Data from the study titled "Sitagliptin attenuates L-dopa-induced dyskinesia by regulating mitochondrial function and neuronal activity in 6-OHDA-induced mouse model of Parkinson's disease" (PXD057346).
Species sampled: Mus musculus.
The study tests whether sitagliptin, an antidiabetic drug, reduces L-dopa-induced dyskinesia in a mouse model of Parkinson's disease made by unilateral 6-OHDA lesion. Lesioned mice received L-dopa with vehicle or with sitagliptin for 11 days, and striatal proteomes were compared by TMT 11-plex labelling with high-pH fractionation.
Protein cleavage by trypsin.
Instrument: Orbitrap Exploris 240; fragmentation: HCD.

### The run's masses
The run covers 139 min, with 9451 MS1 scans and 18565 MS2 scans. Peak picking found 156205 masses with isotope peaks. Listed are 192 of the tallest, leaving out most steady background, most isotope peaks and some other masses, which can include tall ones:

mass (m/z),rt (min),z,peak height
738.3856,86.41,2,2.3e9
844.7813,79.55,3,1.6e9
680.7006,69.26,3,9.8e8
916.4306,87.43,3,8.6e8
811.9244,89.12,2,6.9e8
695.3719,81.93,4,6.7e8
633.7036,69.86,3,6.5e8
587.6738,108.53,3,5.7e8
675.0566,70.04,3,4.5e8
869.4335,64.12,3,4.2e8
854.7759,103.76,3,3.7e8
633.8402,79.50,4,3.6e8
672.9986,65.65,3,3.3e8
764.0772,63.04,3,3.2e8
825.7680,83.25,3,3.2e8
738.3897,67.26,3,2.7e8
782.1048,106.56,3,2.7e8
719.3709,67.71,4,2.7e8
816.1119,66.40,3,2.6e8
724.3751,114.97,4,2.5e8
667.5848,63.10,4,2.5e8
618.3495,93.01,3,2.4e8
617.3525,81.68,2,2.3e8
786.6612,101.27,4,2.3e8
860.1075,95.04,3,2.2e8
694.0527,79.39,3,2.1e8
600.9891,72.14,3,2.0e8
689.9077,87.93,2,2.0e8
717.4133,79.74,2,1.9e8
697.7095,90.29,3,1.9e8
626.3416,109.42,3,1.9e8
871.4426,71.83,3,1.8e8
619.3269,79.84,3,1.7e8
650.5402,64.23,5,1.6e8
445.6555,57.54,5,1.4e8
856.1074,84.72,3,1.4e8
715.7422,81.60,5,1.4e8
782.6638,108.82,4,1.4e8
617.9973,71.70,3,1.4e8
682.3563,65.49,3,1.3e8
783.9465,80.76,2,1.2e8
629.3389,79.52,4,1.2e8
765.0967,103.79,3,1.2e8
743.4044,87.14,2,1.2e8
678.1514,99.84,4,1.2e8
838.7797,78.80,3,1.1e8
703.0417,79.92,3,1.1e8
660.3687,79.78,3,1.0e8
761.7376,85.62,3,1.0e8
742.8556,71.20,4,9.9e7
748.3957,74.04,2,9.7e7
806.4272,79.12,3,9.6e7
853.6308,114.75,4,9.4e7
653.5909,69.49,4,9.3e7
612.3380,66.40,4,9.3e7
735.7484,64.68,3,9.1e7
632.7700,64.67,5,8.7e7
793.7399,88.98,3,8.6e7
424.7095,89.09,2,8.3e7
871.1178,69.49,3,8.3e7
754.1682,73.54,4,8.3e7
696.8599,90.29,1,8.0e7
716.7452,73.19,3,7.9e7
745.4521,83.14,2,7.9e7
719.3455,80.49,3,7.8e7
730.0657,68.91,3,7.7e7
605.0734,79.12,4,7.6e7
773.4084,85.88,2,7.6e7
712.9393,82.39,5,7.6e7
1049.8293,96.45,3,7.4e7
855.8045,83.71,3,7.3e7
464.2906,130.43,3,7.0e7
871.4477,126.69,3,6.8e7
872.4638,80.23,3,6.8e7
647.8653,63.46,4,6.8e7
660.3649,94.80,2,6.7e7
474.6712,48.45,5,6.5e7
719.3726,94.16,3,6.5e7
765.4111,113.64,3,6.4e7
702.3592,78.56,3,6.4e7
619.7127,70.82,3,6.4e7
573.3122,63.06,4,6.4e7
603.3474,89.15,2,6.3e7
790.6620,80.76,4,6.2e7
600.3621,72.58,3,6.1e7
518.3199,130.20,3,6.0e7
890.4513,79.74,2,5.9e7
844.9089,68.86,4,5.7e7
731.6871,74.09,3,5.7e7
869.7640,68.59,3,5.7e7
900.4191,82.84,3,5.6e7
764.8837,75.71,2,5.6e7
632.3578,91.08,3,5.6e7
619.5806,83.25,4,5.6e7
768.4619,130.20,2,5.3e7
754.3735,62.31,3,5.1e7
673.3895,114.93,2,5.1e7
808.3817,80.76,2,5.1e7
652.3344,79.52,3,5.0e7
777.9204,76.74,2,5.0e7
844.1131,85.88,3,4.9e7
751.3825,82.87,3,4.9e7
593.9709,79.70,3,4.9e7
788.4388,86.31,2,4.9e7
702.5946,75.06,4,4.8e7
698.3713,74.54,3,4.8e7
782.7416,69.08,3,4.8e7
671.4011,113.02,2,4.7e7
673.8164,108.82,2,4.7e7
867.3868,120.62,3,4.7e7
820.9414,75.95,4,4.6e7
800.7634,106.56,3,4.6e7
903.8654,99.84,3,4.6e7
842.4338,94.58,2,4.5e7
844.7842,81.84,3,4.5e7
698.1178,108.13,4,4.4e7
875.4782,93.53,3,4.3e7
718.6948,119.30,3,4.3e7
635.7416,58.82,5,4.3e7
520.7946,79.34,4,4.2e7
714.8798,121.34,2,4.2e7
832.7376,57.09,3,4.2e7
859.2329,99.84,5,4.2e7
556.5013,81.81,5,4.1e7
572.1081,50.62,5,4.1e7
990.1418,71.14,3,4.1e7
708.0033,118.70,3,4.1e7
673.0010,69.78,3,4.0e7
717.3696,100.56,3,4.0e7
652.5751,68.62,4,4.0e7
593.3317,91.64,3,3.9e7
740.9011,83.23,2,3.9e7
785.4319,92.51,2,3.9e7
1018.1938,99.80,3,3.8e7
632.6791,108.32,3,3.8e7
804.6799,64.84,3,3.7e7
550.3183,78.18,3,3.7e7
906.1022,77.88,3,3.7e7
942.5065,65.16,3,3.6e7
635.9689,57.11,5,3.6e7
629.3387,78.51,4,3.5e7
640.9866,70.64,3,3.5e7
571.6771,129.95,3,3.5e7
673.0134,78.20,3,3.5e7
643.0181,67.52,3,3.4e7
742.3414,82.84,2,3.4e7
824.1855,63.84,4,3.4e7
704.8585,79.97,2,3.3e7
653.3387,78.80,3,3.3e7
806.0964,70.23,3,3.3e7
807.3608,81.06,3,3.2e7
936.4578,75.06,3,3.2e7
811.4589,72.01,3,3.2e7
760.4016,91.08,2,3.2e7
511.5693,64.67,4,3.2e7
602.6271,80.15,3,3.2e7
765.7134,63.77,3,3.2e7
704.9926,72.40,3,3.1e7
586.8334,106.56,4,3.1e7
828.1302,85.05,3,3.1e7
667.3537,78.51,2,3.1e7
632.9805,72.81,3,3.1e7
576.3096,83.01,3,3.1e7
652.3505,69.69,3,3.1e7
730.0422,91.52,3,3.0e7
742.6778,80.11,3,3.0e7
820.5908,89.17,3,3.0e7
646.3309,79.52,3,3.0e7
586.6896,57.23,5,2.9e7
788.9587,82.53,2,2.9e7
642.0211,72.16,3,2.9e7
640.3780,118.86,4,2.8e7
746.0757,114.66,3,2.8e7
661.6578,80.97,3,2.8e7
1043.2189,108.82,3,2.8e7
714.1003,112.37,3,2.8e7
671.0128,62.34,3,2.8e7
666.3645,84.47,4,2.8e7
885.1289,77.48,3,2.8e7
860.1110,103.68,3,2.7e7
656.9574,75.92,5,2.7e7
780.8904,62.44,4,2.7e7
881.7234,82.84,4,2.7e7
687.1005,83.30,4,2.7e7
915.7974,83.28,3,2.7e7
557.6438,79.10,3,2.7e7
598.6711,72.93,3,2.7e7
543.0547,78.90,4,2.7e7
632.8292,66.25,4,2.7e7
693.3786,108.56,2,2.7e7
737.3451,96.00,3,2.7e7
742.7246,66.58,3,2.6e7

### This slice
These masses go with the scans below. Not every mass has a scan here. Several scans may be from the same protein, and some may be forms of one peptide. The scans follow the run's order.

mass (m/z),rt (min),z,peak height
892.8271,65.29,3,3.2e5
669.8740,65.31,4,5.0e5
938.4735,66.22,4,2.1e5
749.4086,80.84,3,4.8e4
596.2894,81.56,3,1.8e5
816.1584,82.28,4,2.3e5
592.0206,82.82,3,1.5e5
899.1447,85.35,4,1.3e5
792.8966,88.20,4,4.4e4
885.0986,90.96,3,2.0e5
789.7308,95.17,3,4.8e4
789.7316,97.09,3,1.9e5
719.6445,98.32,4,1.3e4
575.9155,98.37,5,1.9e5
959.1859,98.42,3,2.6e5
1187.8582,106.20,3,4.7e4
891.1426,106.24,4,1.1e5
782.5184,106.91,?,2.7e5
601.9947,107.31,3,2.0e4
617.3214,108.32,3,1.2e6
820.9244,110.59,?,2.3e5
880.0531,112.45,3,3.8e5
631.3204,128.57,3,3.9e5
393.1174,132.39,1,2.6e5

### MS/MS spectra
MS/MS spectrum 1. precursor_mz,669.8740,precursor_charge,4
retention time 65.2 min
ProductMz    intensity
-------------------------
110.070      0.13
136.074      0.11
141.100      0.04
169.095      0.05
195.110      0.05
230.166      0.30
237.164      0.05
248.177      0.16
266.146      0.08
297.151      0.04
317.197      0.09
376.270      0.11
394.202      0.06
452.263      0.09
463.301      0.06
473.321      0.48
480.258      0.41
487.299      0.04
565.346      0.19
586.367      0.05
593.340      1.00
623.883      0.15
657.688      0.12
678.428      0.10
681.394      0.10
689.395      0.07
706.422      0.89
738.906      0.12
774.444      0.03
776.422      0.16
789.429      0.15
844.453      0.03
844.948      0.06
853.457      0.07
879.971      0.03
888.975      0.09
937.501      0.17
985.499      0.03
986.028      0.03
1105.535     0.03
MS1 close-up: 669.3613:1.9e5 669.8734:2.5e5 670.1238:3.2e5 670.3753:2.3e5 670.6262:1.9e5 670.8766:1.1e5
Matched peaks:
y1 +K(tmt) 376.270
y2 +P 473.321
y2++ 237.164
y4 +SE 689.395
y5 +S 776.422
y7++ +K(tmt)I 623.883
y8++ +D 681.394
y9++ +D 738.906
y10++ +T 789.429
y11++ +Q 853.457
y12++ +A 888.975
y13++ +P 937.501
y14++ +P 986.028
y14+++ 657.688
b1 +(tmt)-S 317.197
b2 +Y 480.258
b3 +L 593.340
b4 +L 706.422
y11-H2O++ 844.453
y11-NH3++ 844.948
y12-H2O++ 879.971
a2 452.263
a3 565.346
a4 678.428
int PA-CO 141.100
int PA 169.095
int PP 195.110
int PPA 266.146
int PAQ 297.151
int PPAQ 394.202
int DK(tmt)I 586.367
Y immonium 136.074
intact tag 230.166
Peptide matches:
  (tmt)-SYLLPPAQTDDK(tmt)ISSEPK(tmt) (confident)

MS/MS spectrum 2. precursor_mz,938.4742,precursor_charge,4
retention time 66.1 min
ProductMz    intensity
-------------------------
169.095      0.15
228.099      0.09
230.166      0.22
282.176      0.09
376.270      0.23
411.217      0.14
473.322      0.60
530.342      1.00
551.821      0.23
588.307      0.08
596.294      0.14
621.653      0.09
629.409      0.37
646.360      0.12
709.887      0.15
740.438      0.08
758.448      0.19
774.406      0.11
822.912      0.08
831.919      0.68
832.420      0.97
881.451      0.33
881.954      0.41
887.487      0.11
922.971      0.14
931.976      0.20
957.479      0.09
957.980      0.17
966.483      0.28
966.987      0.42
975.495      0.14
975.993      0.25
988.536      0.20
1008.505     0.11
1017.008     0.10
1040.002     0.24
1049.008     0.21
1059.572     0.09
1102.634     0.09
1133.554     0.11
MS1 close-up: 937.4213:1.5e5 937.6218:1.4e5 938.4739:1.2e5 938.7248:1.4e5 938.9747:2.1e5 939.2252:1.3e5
Matched peaks:
y1 +K(tmt) 376.270
y2 +P 473.322
y3 +G 530.342
y4 +V 629.409
y5 +E 758.448
y6 +E 887.487
y7 +T 988.536
y8 +A 1059.572
b6 1102.634
b6++ 551.821
b9++ +STQ 709.887
b10++ +E 774.406
b11++ +D 831.919
b12++ +V 881.451
b13++ +T 931.976
b14++ +S 975.495
b15++ +M(ox) 1049.008
y5-H2O 740.438
b11-H2O++ 822.912
b13-H2O++ 922.971
b14-H2O++ 966.483
b14-NH3++ 966.987
b15-H2O++ 1040.002
int PA 169.095
int PAL 282.176
int PALE 411.217
int PALENA 596.294
intact tag 230.166
b11++ M+1 832.420
b12++ M+1 881.954
b14++ M+1 975.993
Peptide matches:
  (tmt)-ASLK(tmt)EDSTQEDVTSM(ox)PALENAATEEVGPK(tmt) (confident)

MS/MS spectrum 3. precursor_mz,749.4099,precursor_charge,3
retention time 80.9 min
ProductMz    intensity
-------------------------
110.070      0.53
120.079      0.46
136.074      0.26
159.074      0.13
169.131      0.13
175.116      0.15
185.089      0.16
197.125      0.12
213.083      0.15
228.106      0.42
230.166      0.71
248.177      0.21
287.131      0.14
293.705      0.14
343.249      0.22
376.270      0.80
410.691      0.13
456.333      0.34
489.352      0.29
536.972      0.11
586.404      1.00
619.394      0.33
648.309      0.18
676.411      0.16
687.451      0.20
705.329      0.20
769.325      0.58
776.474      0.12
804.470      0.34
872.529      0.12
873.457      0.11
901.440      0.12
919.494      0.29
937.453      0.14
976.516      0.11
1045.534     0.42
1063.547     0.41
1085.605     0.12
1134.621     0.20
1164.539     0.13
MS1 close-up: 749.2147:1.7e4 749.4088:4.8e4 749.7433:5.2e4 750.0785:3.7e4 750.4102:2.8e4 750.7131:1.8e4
Matched peaks:
y1 +K(tmt) 376.270
y2 +L 489.352
y3 +P 586.404
y3++ 293.705
y4 +T 687.451
y6 +GQ 872.529
b1 +(tmt)-L 343.249
b2 +L 456.333
b3 +Y 619.394
b4 +G 676.411
b5 +Q 804.470
b6 +N(deam) 919.494
b7 +G 976.516
b8 +S 1063.547
b8-H2O 1045.534
a5 776.474
int VP-CO 169.131
int PN(deam)-CO 185.089
int VP 197.125
int PN(deam) 213.083
int GQT 287.131
Y immonium 136.074
intact tag 230.166
Peptide matches:
  (tmt)-LLYGQN(deam)GSVPN(deam)GQTPLK(tmt) (probable)

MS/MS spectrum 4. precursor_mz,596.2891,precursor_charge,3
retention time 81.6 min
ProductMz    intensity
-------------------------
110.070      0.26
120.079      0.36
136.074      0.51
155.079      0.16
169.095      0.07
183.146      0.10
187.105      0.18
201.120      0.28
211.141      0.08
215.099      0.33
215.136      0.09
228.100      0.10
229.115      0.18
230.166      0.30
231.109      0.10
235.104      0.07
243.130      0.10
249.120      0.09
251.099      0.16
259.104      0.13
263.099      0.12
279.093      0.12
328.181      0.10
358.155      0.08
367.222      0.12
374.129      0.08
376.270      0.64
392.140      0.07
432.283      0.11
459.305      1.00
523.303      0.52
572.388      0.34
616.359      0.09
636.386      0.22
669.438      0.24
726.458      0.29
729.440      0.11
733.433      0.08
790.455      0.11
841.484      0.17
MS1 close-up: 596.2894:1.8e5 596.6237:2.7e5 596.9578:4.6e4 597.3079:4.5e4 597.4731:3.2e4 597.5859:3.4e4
Matched peaks:
y1 +K(tmt) 376.270
y2 +M(ox) 523.303
y3 +L 636.386
y4 +P 733.433
y4++ 367.222
y5 +G 790.455
b2 +VD 215.099
b3 +I 328.181
y2-CH4SO 459.305
y3-CH4SO 572.388
y4-CH4SO 669.438
y5-CH4SO 726.458
y6-CH4SO 841.484
a2 187.105
int DIE 358.155
int EFD-H2O 374.129
int EFD 392.140
F immonium 120.079
Y immonium 136.074
intact tag 230.166
Peptide matches:
  VDIEFDYDGPLM(ox)K(tmt) (confident)

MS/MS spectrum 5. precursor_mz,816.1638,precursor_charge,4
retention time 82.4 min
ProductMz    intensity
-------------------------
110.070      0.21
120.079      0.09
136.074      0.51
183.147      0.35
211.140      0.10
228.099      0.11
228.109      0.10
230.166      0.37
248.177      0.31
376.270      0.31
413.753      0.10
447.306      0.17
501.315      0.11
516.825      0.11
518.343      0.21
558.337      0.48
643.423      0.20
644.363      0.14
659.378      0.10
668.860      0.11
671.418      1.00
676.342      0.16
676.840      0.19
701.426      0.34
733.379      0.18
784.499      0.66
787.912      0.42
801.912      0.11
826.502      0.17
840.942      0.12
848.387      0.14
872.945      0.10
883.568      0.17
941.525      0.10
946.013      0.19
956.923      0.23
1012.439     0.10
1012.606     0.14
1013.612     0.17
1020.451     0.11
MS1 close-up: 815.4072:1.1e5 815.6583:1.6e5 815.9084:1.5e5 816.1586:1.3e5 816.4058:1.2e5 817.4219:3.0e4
Matched peaks:
y1 +K(tmt) 376.270
y4 +FFR 826.502
y4++ 413.753
y5 +D 941.525
y9++ 676.342
y13++ 848.387
y16++ +QSE 1020.451
b3 +(tmt)-TVA 501.315
b4 +G 558.337
b5 +I 671.418
b6 +I 784.499
b7 +V 883.568
b8 +E 1012.606
a5 643.423
int PI-CO 183.147
int PI 211.140
H immonium 110.070
F immonium 120.079
intact tag 230.166
y9++ M+1 676.840
b8 M+1 1013.612
Peptide matches:
  (tmt)-TVAGIIVEPIQSEGGDN(deam)HASDDFFRK(tmt) (likely)

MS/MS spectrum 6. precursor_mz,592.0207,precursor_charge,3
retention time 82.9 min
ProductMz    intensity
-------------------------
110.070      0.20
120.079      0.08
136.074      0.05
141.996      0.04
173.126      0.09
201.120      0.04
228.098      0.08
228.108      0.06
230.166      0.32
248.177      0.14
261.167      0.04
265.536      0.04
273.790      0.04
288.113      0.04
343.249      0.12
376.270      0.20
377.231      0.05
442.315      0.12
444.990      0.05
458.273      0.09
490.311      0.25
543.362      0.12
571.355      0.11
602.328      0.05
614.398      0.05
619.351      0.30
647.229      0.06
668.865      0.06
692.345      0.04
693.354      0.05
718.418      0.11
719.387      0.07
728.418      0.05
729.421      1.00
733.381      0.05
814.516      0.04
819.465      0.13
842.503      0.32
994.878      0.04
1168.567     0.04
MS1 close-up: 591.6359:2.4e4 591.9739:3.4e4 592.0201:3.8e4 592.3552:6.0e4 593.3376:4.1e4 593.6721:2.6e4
Matched peaks:
y1 +K(tmt) 376.270
y2 +N 490.311
y3 +E 619.351
y4 +V 718.418
y5 +T 819.465
b1 +(tmt)-L 343.249
b2 +V 442.315
b3 +T 543.362
b4 +A 614.398
b5 +D 729.421
b6 +I 842.503
y3-NH3 602.328
a6 814.516
int VT-CO 173.126
int VT 201.120
int TAD 288.113
intact tag 230.166
Peptide matches:
  (tmt)-LVTADIITVENK(tmt) (confident)

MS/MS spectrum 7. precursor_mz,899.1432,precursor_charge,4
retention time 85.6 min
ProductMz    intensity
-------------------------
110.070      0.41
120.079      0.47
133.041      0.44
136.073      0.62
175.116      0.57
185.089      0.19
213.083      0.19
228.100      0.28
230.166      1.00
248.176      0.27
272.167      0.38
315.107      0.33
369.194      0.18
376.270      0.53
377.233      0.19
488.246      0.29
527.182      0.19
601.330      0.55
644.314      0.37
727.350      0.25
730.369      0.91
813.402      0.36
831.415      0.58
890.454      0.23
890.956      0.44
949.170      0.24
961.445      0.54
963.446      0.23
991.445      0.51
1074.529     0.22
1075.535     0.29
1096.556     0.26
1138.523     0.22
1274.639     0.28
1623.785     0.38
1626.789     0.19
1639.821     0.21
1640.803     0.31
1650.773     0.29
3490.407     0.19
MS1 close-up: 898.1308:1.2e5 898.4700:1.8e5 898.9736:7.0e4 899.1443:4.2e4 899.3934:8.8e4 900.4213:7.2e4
Matched peaks:
y1 +R 175.116
y3 +HG 369.194
y6 +GAF 644.314
y10 1138.523
b2 +(tmt)-EE 488.246
b3 +L 601.330
b4 +E 730.369
b5 +T 831.415
b6 +C(cam) 991.445
y7-CH4SO 727.350
y9-CH4SO 961.445
y10-CH4SO 1074.529
y12-CH4SO 1274.639
b5-H2O 813.402
a6 963.446
int PGC(cam) 315.107
int PGC(cam)PD 527.182
H immonium 110.070
F immonium 120.079
C(cam) immonium 133.041
Y immonium 136.073
intact tag 230.166
Peptide matches:
  (tmt)-EELETC(cam)M(ox)VNQSPGC(cam)PDYSILSFM(ox)GAFHGR (probable)

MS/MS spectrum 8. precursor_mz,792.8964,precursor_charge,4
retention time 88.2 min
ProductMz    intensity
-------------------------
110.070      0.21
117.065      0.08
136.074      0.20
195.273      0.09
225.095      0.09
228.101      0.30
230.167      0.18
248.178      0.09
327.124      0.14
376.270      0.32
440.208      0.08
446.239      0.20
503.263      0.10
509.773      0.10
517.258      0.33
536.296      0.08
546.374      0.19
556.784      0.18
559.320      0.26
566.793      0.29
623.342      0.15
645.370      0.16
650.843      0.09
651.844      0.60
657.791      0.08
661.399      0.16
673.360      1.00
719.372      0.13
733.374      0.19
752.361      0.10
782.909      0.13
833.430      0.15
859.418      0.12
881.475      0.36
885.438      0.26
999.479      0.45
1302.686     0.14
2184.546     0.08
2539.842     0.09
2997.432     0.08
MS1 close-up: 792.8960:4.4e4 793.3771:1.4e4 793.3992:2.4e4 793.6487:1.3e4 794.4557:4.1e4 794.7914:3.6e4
Matched peaks:
y1 +K(tmt) 376.270
y3 +VA 546.374
y4 +D 661.399
y6 +GY 881.475
y7++ +H 509.773
y11++ 752.361
y22+++ 885.438
b7++ 517.258
b8++ +V 566.793
b9++ +L 623.342
b10 +G 1302.686
b10++ 651.844
b11++ +Y 733.374
b12++ +V 782.909
b13++ +T 833.430
int SH 225.095
H immonium 110.070
Y immonium 136.074
intact tag 230.167
Peptide matches:
  (tmt)-ERNFAGEVLGYVTPWN(deam)SHGYDVAK(tmt) (probable)

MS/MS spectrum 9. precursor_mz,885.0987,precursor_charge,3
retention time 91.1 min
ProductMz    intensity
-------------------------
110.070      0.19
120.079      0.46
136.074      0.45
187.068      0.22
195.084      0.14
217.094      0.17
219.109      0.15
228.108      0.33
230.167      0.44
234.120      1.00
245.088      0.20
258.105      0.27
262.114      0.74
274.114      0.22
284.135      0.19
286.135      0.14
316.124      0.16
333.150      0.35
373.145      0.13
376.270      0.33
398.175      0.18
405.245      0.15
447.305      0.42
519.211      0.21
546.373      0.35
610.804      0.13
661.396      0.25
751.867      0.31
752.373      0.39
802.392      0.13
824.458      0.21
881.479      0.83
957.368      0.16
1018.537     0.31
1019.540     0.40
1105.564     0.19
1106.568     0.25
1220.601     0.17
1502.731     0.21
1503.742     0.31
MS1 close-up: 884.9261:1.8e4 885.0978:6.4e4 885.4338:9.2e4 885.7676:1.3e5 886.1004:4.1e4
Relative to scan 8, this peptide measures about 515.28 Da lighter. Recurring here: scan 8's y1, y3, y4 and y6.
Matched peaks:
y1 +K(tmt) 376.270
y2 +A 447.305
y3 +V 546.373
y4 +D 661.396
y5 +Y 824.458
y6 +G 881.479
y7 +H 1018.537
y8 +S 1105.564
y11 +PWN 1502.731
y11++ 751.867
y12++ +T 802.392
b2 +NF 262.114
b3 +A 333.150
b5 +GE 519.211
b2-NH3 245.088
b3-NH3 316.124
b4-NH3 373.145
a2 234.120
int GE 187.068
int HG 195.084
int FA 219.109
int AGE 258.105
int PW 284.135
int GEV 286.135
int PWN 398.175
H immonium 110.070
F immonium 120.079
Y immonium 136.074
intact tag 230.167
y11++ M+1 752.373
y7 M+1 1019.540
y8 M+1 1106.568
y11 M+1 1503.742
Peptide matches:
  NFAGEVLGYVTPWNSHGYDVAK(tmt) (confident)

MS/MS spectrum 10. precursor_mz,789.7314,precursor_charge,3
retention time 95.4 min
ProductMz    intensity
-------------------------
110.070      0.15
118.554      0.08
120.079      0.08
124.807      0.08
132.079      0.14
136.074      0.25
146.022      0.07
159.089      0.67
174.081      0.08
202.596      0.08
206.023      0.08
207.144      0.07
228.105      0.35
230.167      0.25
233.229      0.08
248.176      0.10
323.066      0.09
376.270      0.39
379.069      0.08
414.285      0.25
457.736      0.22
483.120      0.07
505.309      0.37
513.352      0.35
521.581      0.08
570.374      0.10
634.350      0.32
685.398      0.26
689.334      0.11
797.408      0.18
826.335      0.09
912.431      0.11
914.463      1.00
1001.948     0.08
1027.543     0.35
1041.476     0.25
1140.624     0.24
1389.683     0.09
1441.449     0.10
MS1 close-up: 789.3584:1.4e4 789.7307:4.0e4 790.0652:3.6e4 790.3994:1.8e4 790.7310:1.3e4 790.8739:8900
Matched peaks:
y1 +K(tmt) 376.270
y2 +E 505.309
y3 +E 634.350
y4 +Y 797.408
y5 +D 912.431
y6 +E 1041.476
b2 +(tmt)-AI 414.285
b3 +V 513.352
b4 +G 570.374
b5 +N(deam) 685.398
b7 +ND 914.463
b8 +L 1027.543
b9 +L 1140.624
Y immonium 136.074
W immonium 159.089
intact tag 230.167
Peptide matches:
  (tmt)-AIVGN(deam)NDLLWEDYEEK(tmt) (confident)

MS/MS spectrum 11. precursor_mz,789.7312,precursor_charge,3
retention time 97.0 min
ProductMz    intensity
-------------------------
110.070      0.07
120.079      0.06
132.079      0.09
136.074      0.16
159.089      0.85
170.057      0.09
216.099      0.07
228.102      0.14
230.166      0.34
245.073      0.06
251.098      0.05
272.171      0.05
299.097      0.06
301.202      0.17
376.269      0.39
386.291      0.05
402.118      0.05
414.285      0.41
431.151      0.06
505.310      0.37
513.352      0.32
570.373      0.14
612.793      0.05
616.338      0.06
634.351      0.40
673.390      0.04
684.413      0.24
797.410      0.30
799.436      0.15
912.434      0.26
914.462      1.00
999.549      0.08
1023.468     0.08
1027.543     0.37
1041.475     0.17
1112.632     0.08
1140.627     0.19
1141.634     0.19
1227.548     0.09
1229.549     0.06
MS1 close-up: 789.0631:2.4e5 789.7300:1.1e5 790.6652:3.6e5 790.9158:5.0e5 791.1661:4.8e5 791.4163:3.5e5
The same precursor as scan 10, but 2 min later. A modification may sit on another residue here, which would move the fragments between the two sites. Recurring here: scan 10's b8, b9, y1, y2, y3, y4, y5 and y6.
Matched peaks:
y1 +K(tmt) 376.269
y2 +E 505.310
y3 +E 634.351
y4 +Y 797.410
y5 +D 912.434
y6 +E 1041.475
y7 +W 1227.548
b1 +(tmt)-A 301.202
b2 +I 414.285
b3 +V 513.352
b4 +G 570.373
b5 +N 684.413
b6 +N(deam) 799.436
b7 +D 914.462
b8 +L 1027.543
b9 +L 1140.627
y3-H2O 616.338
y6-H2O 1023.468
a2 386.291
a8 999.549
a9 1112.632
int ED 245.073
int GNN(deam)D 402.118
int WED 431.151
Y immonium 136.074
W immonium 159.089
intact tag 230.166
b9 M+1 1141.634
Peptide matches:
  (tmt)-AIVGNN(deam)DLLWEDYEEK(tmt) (confident)

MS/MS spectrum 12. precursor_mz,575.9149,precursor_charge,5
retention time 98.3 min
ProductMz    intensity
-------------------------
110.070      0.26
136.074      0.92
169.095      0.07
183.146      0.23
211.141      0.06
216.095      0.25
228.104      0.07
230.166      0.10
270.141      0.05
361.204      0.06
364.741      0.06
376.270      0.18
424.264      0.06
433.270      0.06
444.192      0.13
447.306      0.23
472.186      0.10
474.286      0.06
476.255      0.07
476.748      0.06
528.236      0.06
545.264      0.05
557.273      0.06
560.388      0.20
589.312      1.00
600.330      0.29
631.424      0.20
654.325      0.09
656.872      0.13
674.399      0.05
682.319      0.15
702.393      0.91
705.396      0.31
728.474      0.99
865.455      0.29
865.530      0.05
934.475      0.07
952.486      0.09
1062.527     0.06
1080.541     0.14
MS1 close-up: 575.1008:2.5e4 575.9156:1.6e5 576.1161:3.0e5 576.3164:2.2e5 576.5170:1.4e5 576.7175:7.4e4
Matched peaks:
y1 +K(tmt) 376.270
y2 +A 447.306
y3 +L 560.388
y4 +A 631.424
y5 +P 728.474
y5++ 364.741
y6 +H 865.530
y6++ 433.270
y9++ +GYN 600.330
y10++ +I 656.872
y11++ +P 705.396
b1 +(tmt)-M 361.204
b2 +L 474.286
b3 +D 589.312
b4 +L 702.393
b5 +Y 865.455
b6 +S 952.486
b7 +Q 1080.541
b6-H2O 934.475
b7-H2O 1062.527
a4 674.399
int PA 169.095
int PI-CO 183.146
int PI 211.141
int SQ 216.095
int GYNH 472.186
int PIGYN 545.264
int PIGYNH 682.319
H immonium 110.070
Y immonium 136.074
intact tag 230.166
Peptide matches:
  (tmt)-MLDLYSQISSVPIGYNHPALAK(tmt) (confident)

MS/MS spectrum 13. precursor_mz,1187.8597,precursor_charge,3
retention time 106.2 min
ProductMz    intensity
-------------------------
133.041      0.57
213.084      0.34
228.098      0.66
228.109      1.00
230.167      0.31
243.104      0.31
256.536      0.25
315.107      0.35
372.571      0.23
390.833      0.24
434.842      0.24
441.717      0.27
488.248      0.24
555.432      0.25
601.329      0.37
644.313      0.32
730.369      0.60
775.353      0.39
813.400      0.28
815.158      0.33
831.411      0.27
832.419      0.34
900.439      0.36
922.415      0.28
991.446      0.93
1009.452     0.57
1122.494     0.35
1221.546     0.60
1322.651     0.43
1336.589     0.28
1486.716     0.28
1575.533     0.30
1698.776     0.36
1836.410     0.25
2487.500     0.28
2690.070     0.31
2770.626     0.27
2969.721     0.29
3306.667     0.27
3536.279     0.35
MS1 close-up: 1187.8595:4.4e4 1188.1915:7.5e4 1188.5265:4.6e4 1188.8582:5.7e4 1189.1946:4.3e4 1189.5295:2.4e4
Against scan 7, this peptide measures about 31.99 Da lighter. The peaks in common include scan 7's b2, b3, b4, b5, b6 and y6.
Matched peaks:
y6 644.313
y7 +M 775.353
y8 +F 922.415
y9 +S 1009.452
y12 +SIL 1322.651
b2 +(tmt)-EE 488.248
b3 +L 601.329
b4 +E 730.369
b5 +T 831.411
b6 +C(cam) 991.446
b7 +M 1122.494
b8 +V 1221.546
b5-H2O 813.400
int PGC(cam) 315.107
C(cam) immonium 133.041
intact tag 230.167
Peptide matches:
  (tmt)-EELETC(cam)MVNQSPGC(cam)PDYSILSFMGAFHGR (probable)

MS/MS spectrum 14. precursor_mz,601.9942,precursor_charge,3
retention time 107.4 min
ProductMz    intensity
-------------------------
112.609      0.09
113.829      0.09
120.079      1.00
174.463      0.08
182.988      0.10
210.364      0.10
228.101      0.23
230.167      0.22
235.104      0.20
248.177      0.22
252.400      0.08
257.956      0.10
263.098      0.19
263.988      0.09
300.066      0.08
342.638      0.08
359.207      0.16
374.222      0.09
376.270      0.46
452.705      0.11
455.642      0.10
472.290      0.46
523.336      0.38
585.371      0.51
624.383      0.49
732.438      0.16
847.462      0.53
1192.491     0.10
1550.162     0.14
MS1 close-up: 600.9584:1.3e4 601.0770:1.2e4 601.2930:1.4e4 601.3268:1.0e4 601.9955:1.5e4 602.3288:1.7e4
Matched peaks:
y1 +K(tmt) 376.270
y2 +F 523.336
y3 +T 624.383
b1 +(tmt)-E 359.207
b2 +L 472.290
b3 +I 585.371
b4 +F 732.438
b5 +D 847.462
int FD-CO 235.104
int FD 263.098
F immonium 120.079
intact tag 230.167
Peptide matches:
  (tmt)-ELIFDAN(deam)FTFK(tmt) (probable)

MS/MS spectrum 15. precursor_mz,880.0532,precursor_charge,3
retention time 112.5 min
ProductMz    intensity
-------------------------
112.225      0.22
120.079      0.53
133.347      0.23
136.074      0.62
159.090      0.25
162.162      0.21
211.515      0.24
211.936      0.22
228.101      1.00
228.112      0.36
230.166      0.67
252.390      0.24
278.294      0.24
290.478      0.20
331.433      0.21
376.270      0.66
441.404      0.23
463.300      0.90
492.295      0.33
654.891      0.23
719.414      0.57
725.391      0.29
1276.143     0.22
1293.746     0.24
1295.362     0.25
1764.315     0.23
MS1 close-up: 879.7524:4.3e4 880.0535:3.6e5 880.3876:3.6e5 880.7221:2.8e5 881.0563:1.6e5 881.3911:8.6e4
Matched peaks: no assignments
Peptide matches: no peptide assigned

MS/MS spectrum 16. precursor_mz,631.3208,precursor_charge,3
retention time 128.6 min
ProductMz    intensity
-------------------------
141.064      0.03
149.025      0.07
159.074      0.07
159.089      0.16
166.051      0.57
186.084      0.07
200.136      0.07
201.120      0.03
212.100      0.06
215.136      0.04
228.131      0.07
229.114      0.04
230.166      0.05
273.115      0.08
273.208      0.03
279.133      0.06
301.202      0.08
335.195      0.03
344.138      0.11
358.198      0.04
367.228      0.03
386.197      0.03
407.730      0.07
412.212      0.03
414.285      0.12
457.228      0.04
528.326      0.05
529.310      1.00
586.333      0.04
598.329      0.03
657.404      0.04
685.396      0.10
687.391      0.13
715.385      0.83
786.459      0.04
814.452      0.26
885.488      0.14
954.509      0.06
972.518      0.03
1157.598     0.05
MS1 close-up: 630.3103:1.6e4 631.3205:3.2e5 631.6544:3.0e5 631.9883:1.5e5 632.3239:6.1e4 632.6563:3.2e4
Matched peaks:
y1 +M(ox) 166.051
y2 +I 279.133
b1 +(tmt)-A 301.202
b2 +L 414.285
b3 +D 529.310
b4 +W 715.385
b5 +V 814.452
b6 +A 885.488
b7 +S 972.518
b9 +AN 1157.598
y2-CH4SO 215.136
b7-H2O 954.509
a1 273.208
a4 687.391
a5 786.459
int AS-H2O 141.064
int AS 159.074
int AN 186.084
int NL-CO 200.136
int LD-CO 201.120
int NL 228.131
int LD 229.114
int SAN 273.115
int LDD 344.138
int SANL 386.197
W immonium 159.089
intact tag 230.166
Peptide matches:
  (tmt)-ALDWVASANLLDDIM(ox) (confident)

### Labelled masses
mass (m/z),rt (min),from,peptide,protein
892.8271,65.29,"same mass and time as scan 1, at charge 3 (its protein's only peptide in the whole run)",(tmt)-SYLLPPAQTDDK(tmt)ISSEPK(tmt),Mtmr10 (rests on one peptide)
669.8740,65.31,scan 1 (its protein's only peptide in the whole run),(tmt)-SYLLPPAQTDDK(tmt)ISSEPK(tmt),Mtmr10 (rests on one peptide)
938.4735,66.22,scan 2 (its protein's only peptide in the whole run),(tmt)-ASLK(tmt)EDSTQEDVTSM(ox)PALENAATEEVGPK(tmt),Trappc12 (rests on one peptide)
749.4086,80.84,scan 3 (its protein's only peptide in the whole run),(tmt)-LLYGQN(deam)GSVPN(deam)GQTPLK(tmt),Kiaa0319l (rests on one peptide)
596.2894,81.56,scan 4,VDIEFDYDGPLM(ox)K(tmt),Abat
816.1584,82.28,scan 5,(tmt)-TVAGIIVEPIQSEGGDN(deam)HASDDFFRK(tmt) (uncertain),"Abat, if the peptide is right"
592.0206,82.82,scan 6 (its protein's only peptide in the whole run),(tmt)-LVTADIITVENK(tmt),As3mt (rests on one peptide)
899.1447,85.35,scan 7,(tmt)-EELETC(cam)M(ox)VNQSPGC(cam)PDYSILSFM(ox)GAFHGR,Abat
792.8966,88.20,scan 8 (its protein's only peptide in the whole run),(tmt)-ERNFAGEVLGYVTPWN(deam)SHGYDVAK(tmt),Chid1 (rests on one peptide)
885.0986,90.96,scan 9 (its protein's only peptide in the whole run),NFAGEVLGYVTPWNSHGYDVAK(tmt),Chid1 (rests on one peptide)
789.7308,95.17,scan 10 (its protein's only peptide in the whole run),(tmt)-AIVGN(deam)NDLLWEDYEEK(tmt),Bin2 (rests on one peptide)
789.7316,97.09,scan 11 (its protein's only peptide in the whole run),(tmt)-AIVGNN(deam)DLLWEDYEEK(tmt),Bin2 (rests on one peptide)
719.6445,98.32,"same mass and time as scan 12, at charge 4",(tmt)-MLDLYSQISSVPIGYNHPALAK(tmt),Abat
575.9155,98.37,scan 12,(tmt)-MLDLYSQISSVPIGYNHPALAK(tmt),Abat
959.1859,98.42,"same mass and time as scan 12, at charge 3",(tmt)-MLDLYSQISSVPIGYNHPALAK(tmt),Abat
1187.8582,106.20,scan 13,(tmt)-EELETC(cam)MVNQSPGC(cam)PDYSILSFMGAFHGR,Abat
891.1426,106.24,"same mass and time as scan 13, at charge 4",(tmt)-EELETC(cam)MVNQSPGC(cam)PDYSILSFMGAFHGR,Abat
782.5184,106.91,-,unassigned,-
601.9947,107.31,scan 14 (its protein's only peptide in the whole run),(tmt)-ELIFDAN(deam)FTFK(tmt),As3mt (rests on one peptide)
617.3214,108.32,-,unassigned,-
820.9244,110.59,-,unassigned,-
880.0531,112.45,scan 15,unassigned,-
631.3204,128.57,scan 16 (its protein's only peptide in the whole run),(tmt)-ALDWVASANLLDDIM(ox),Ajm1 (rests on one peptide)
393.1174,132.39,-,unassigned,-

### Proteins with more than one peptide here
- Scans 4, 7, 12 and 13: 3 peptides of 4-aminobutyrate aminotransferase, mitochondrial (Abat, P61922). These scans cover residues 35-47, 93-114 and 192-220 of its 500 residues. Scan 5 may belong here too.
- Scans 6 and 14: 2 peptides of Arsenite methyltransferase (As3mt, Q91WU5). These scans cover residues 231-242 and 286-296 of its 376 residues.
- Scans 8 and 9: 2 peptides of Chitinase domain-containing protein 1 (Chid1, Q922Q9). These scans cover residues 74-97 of its 393 residues.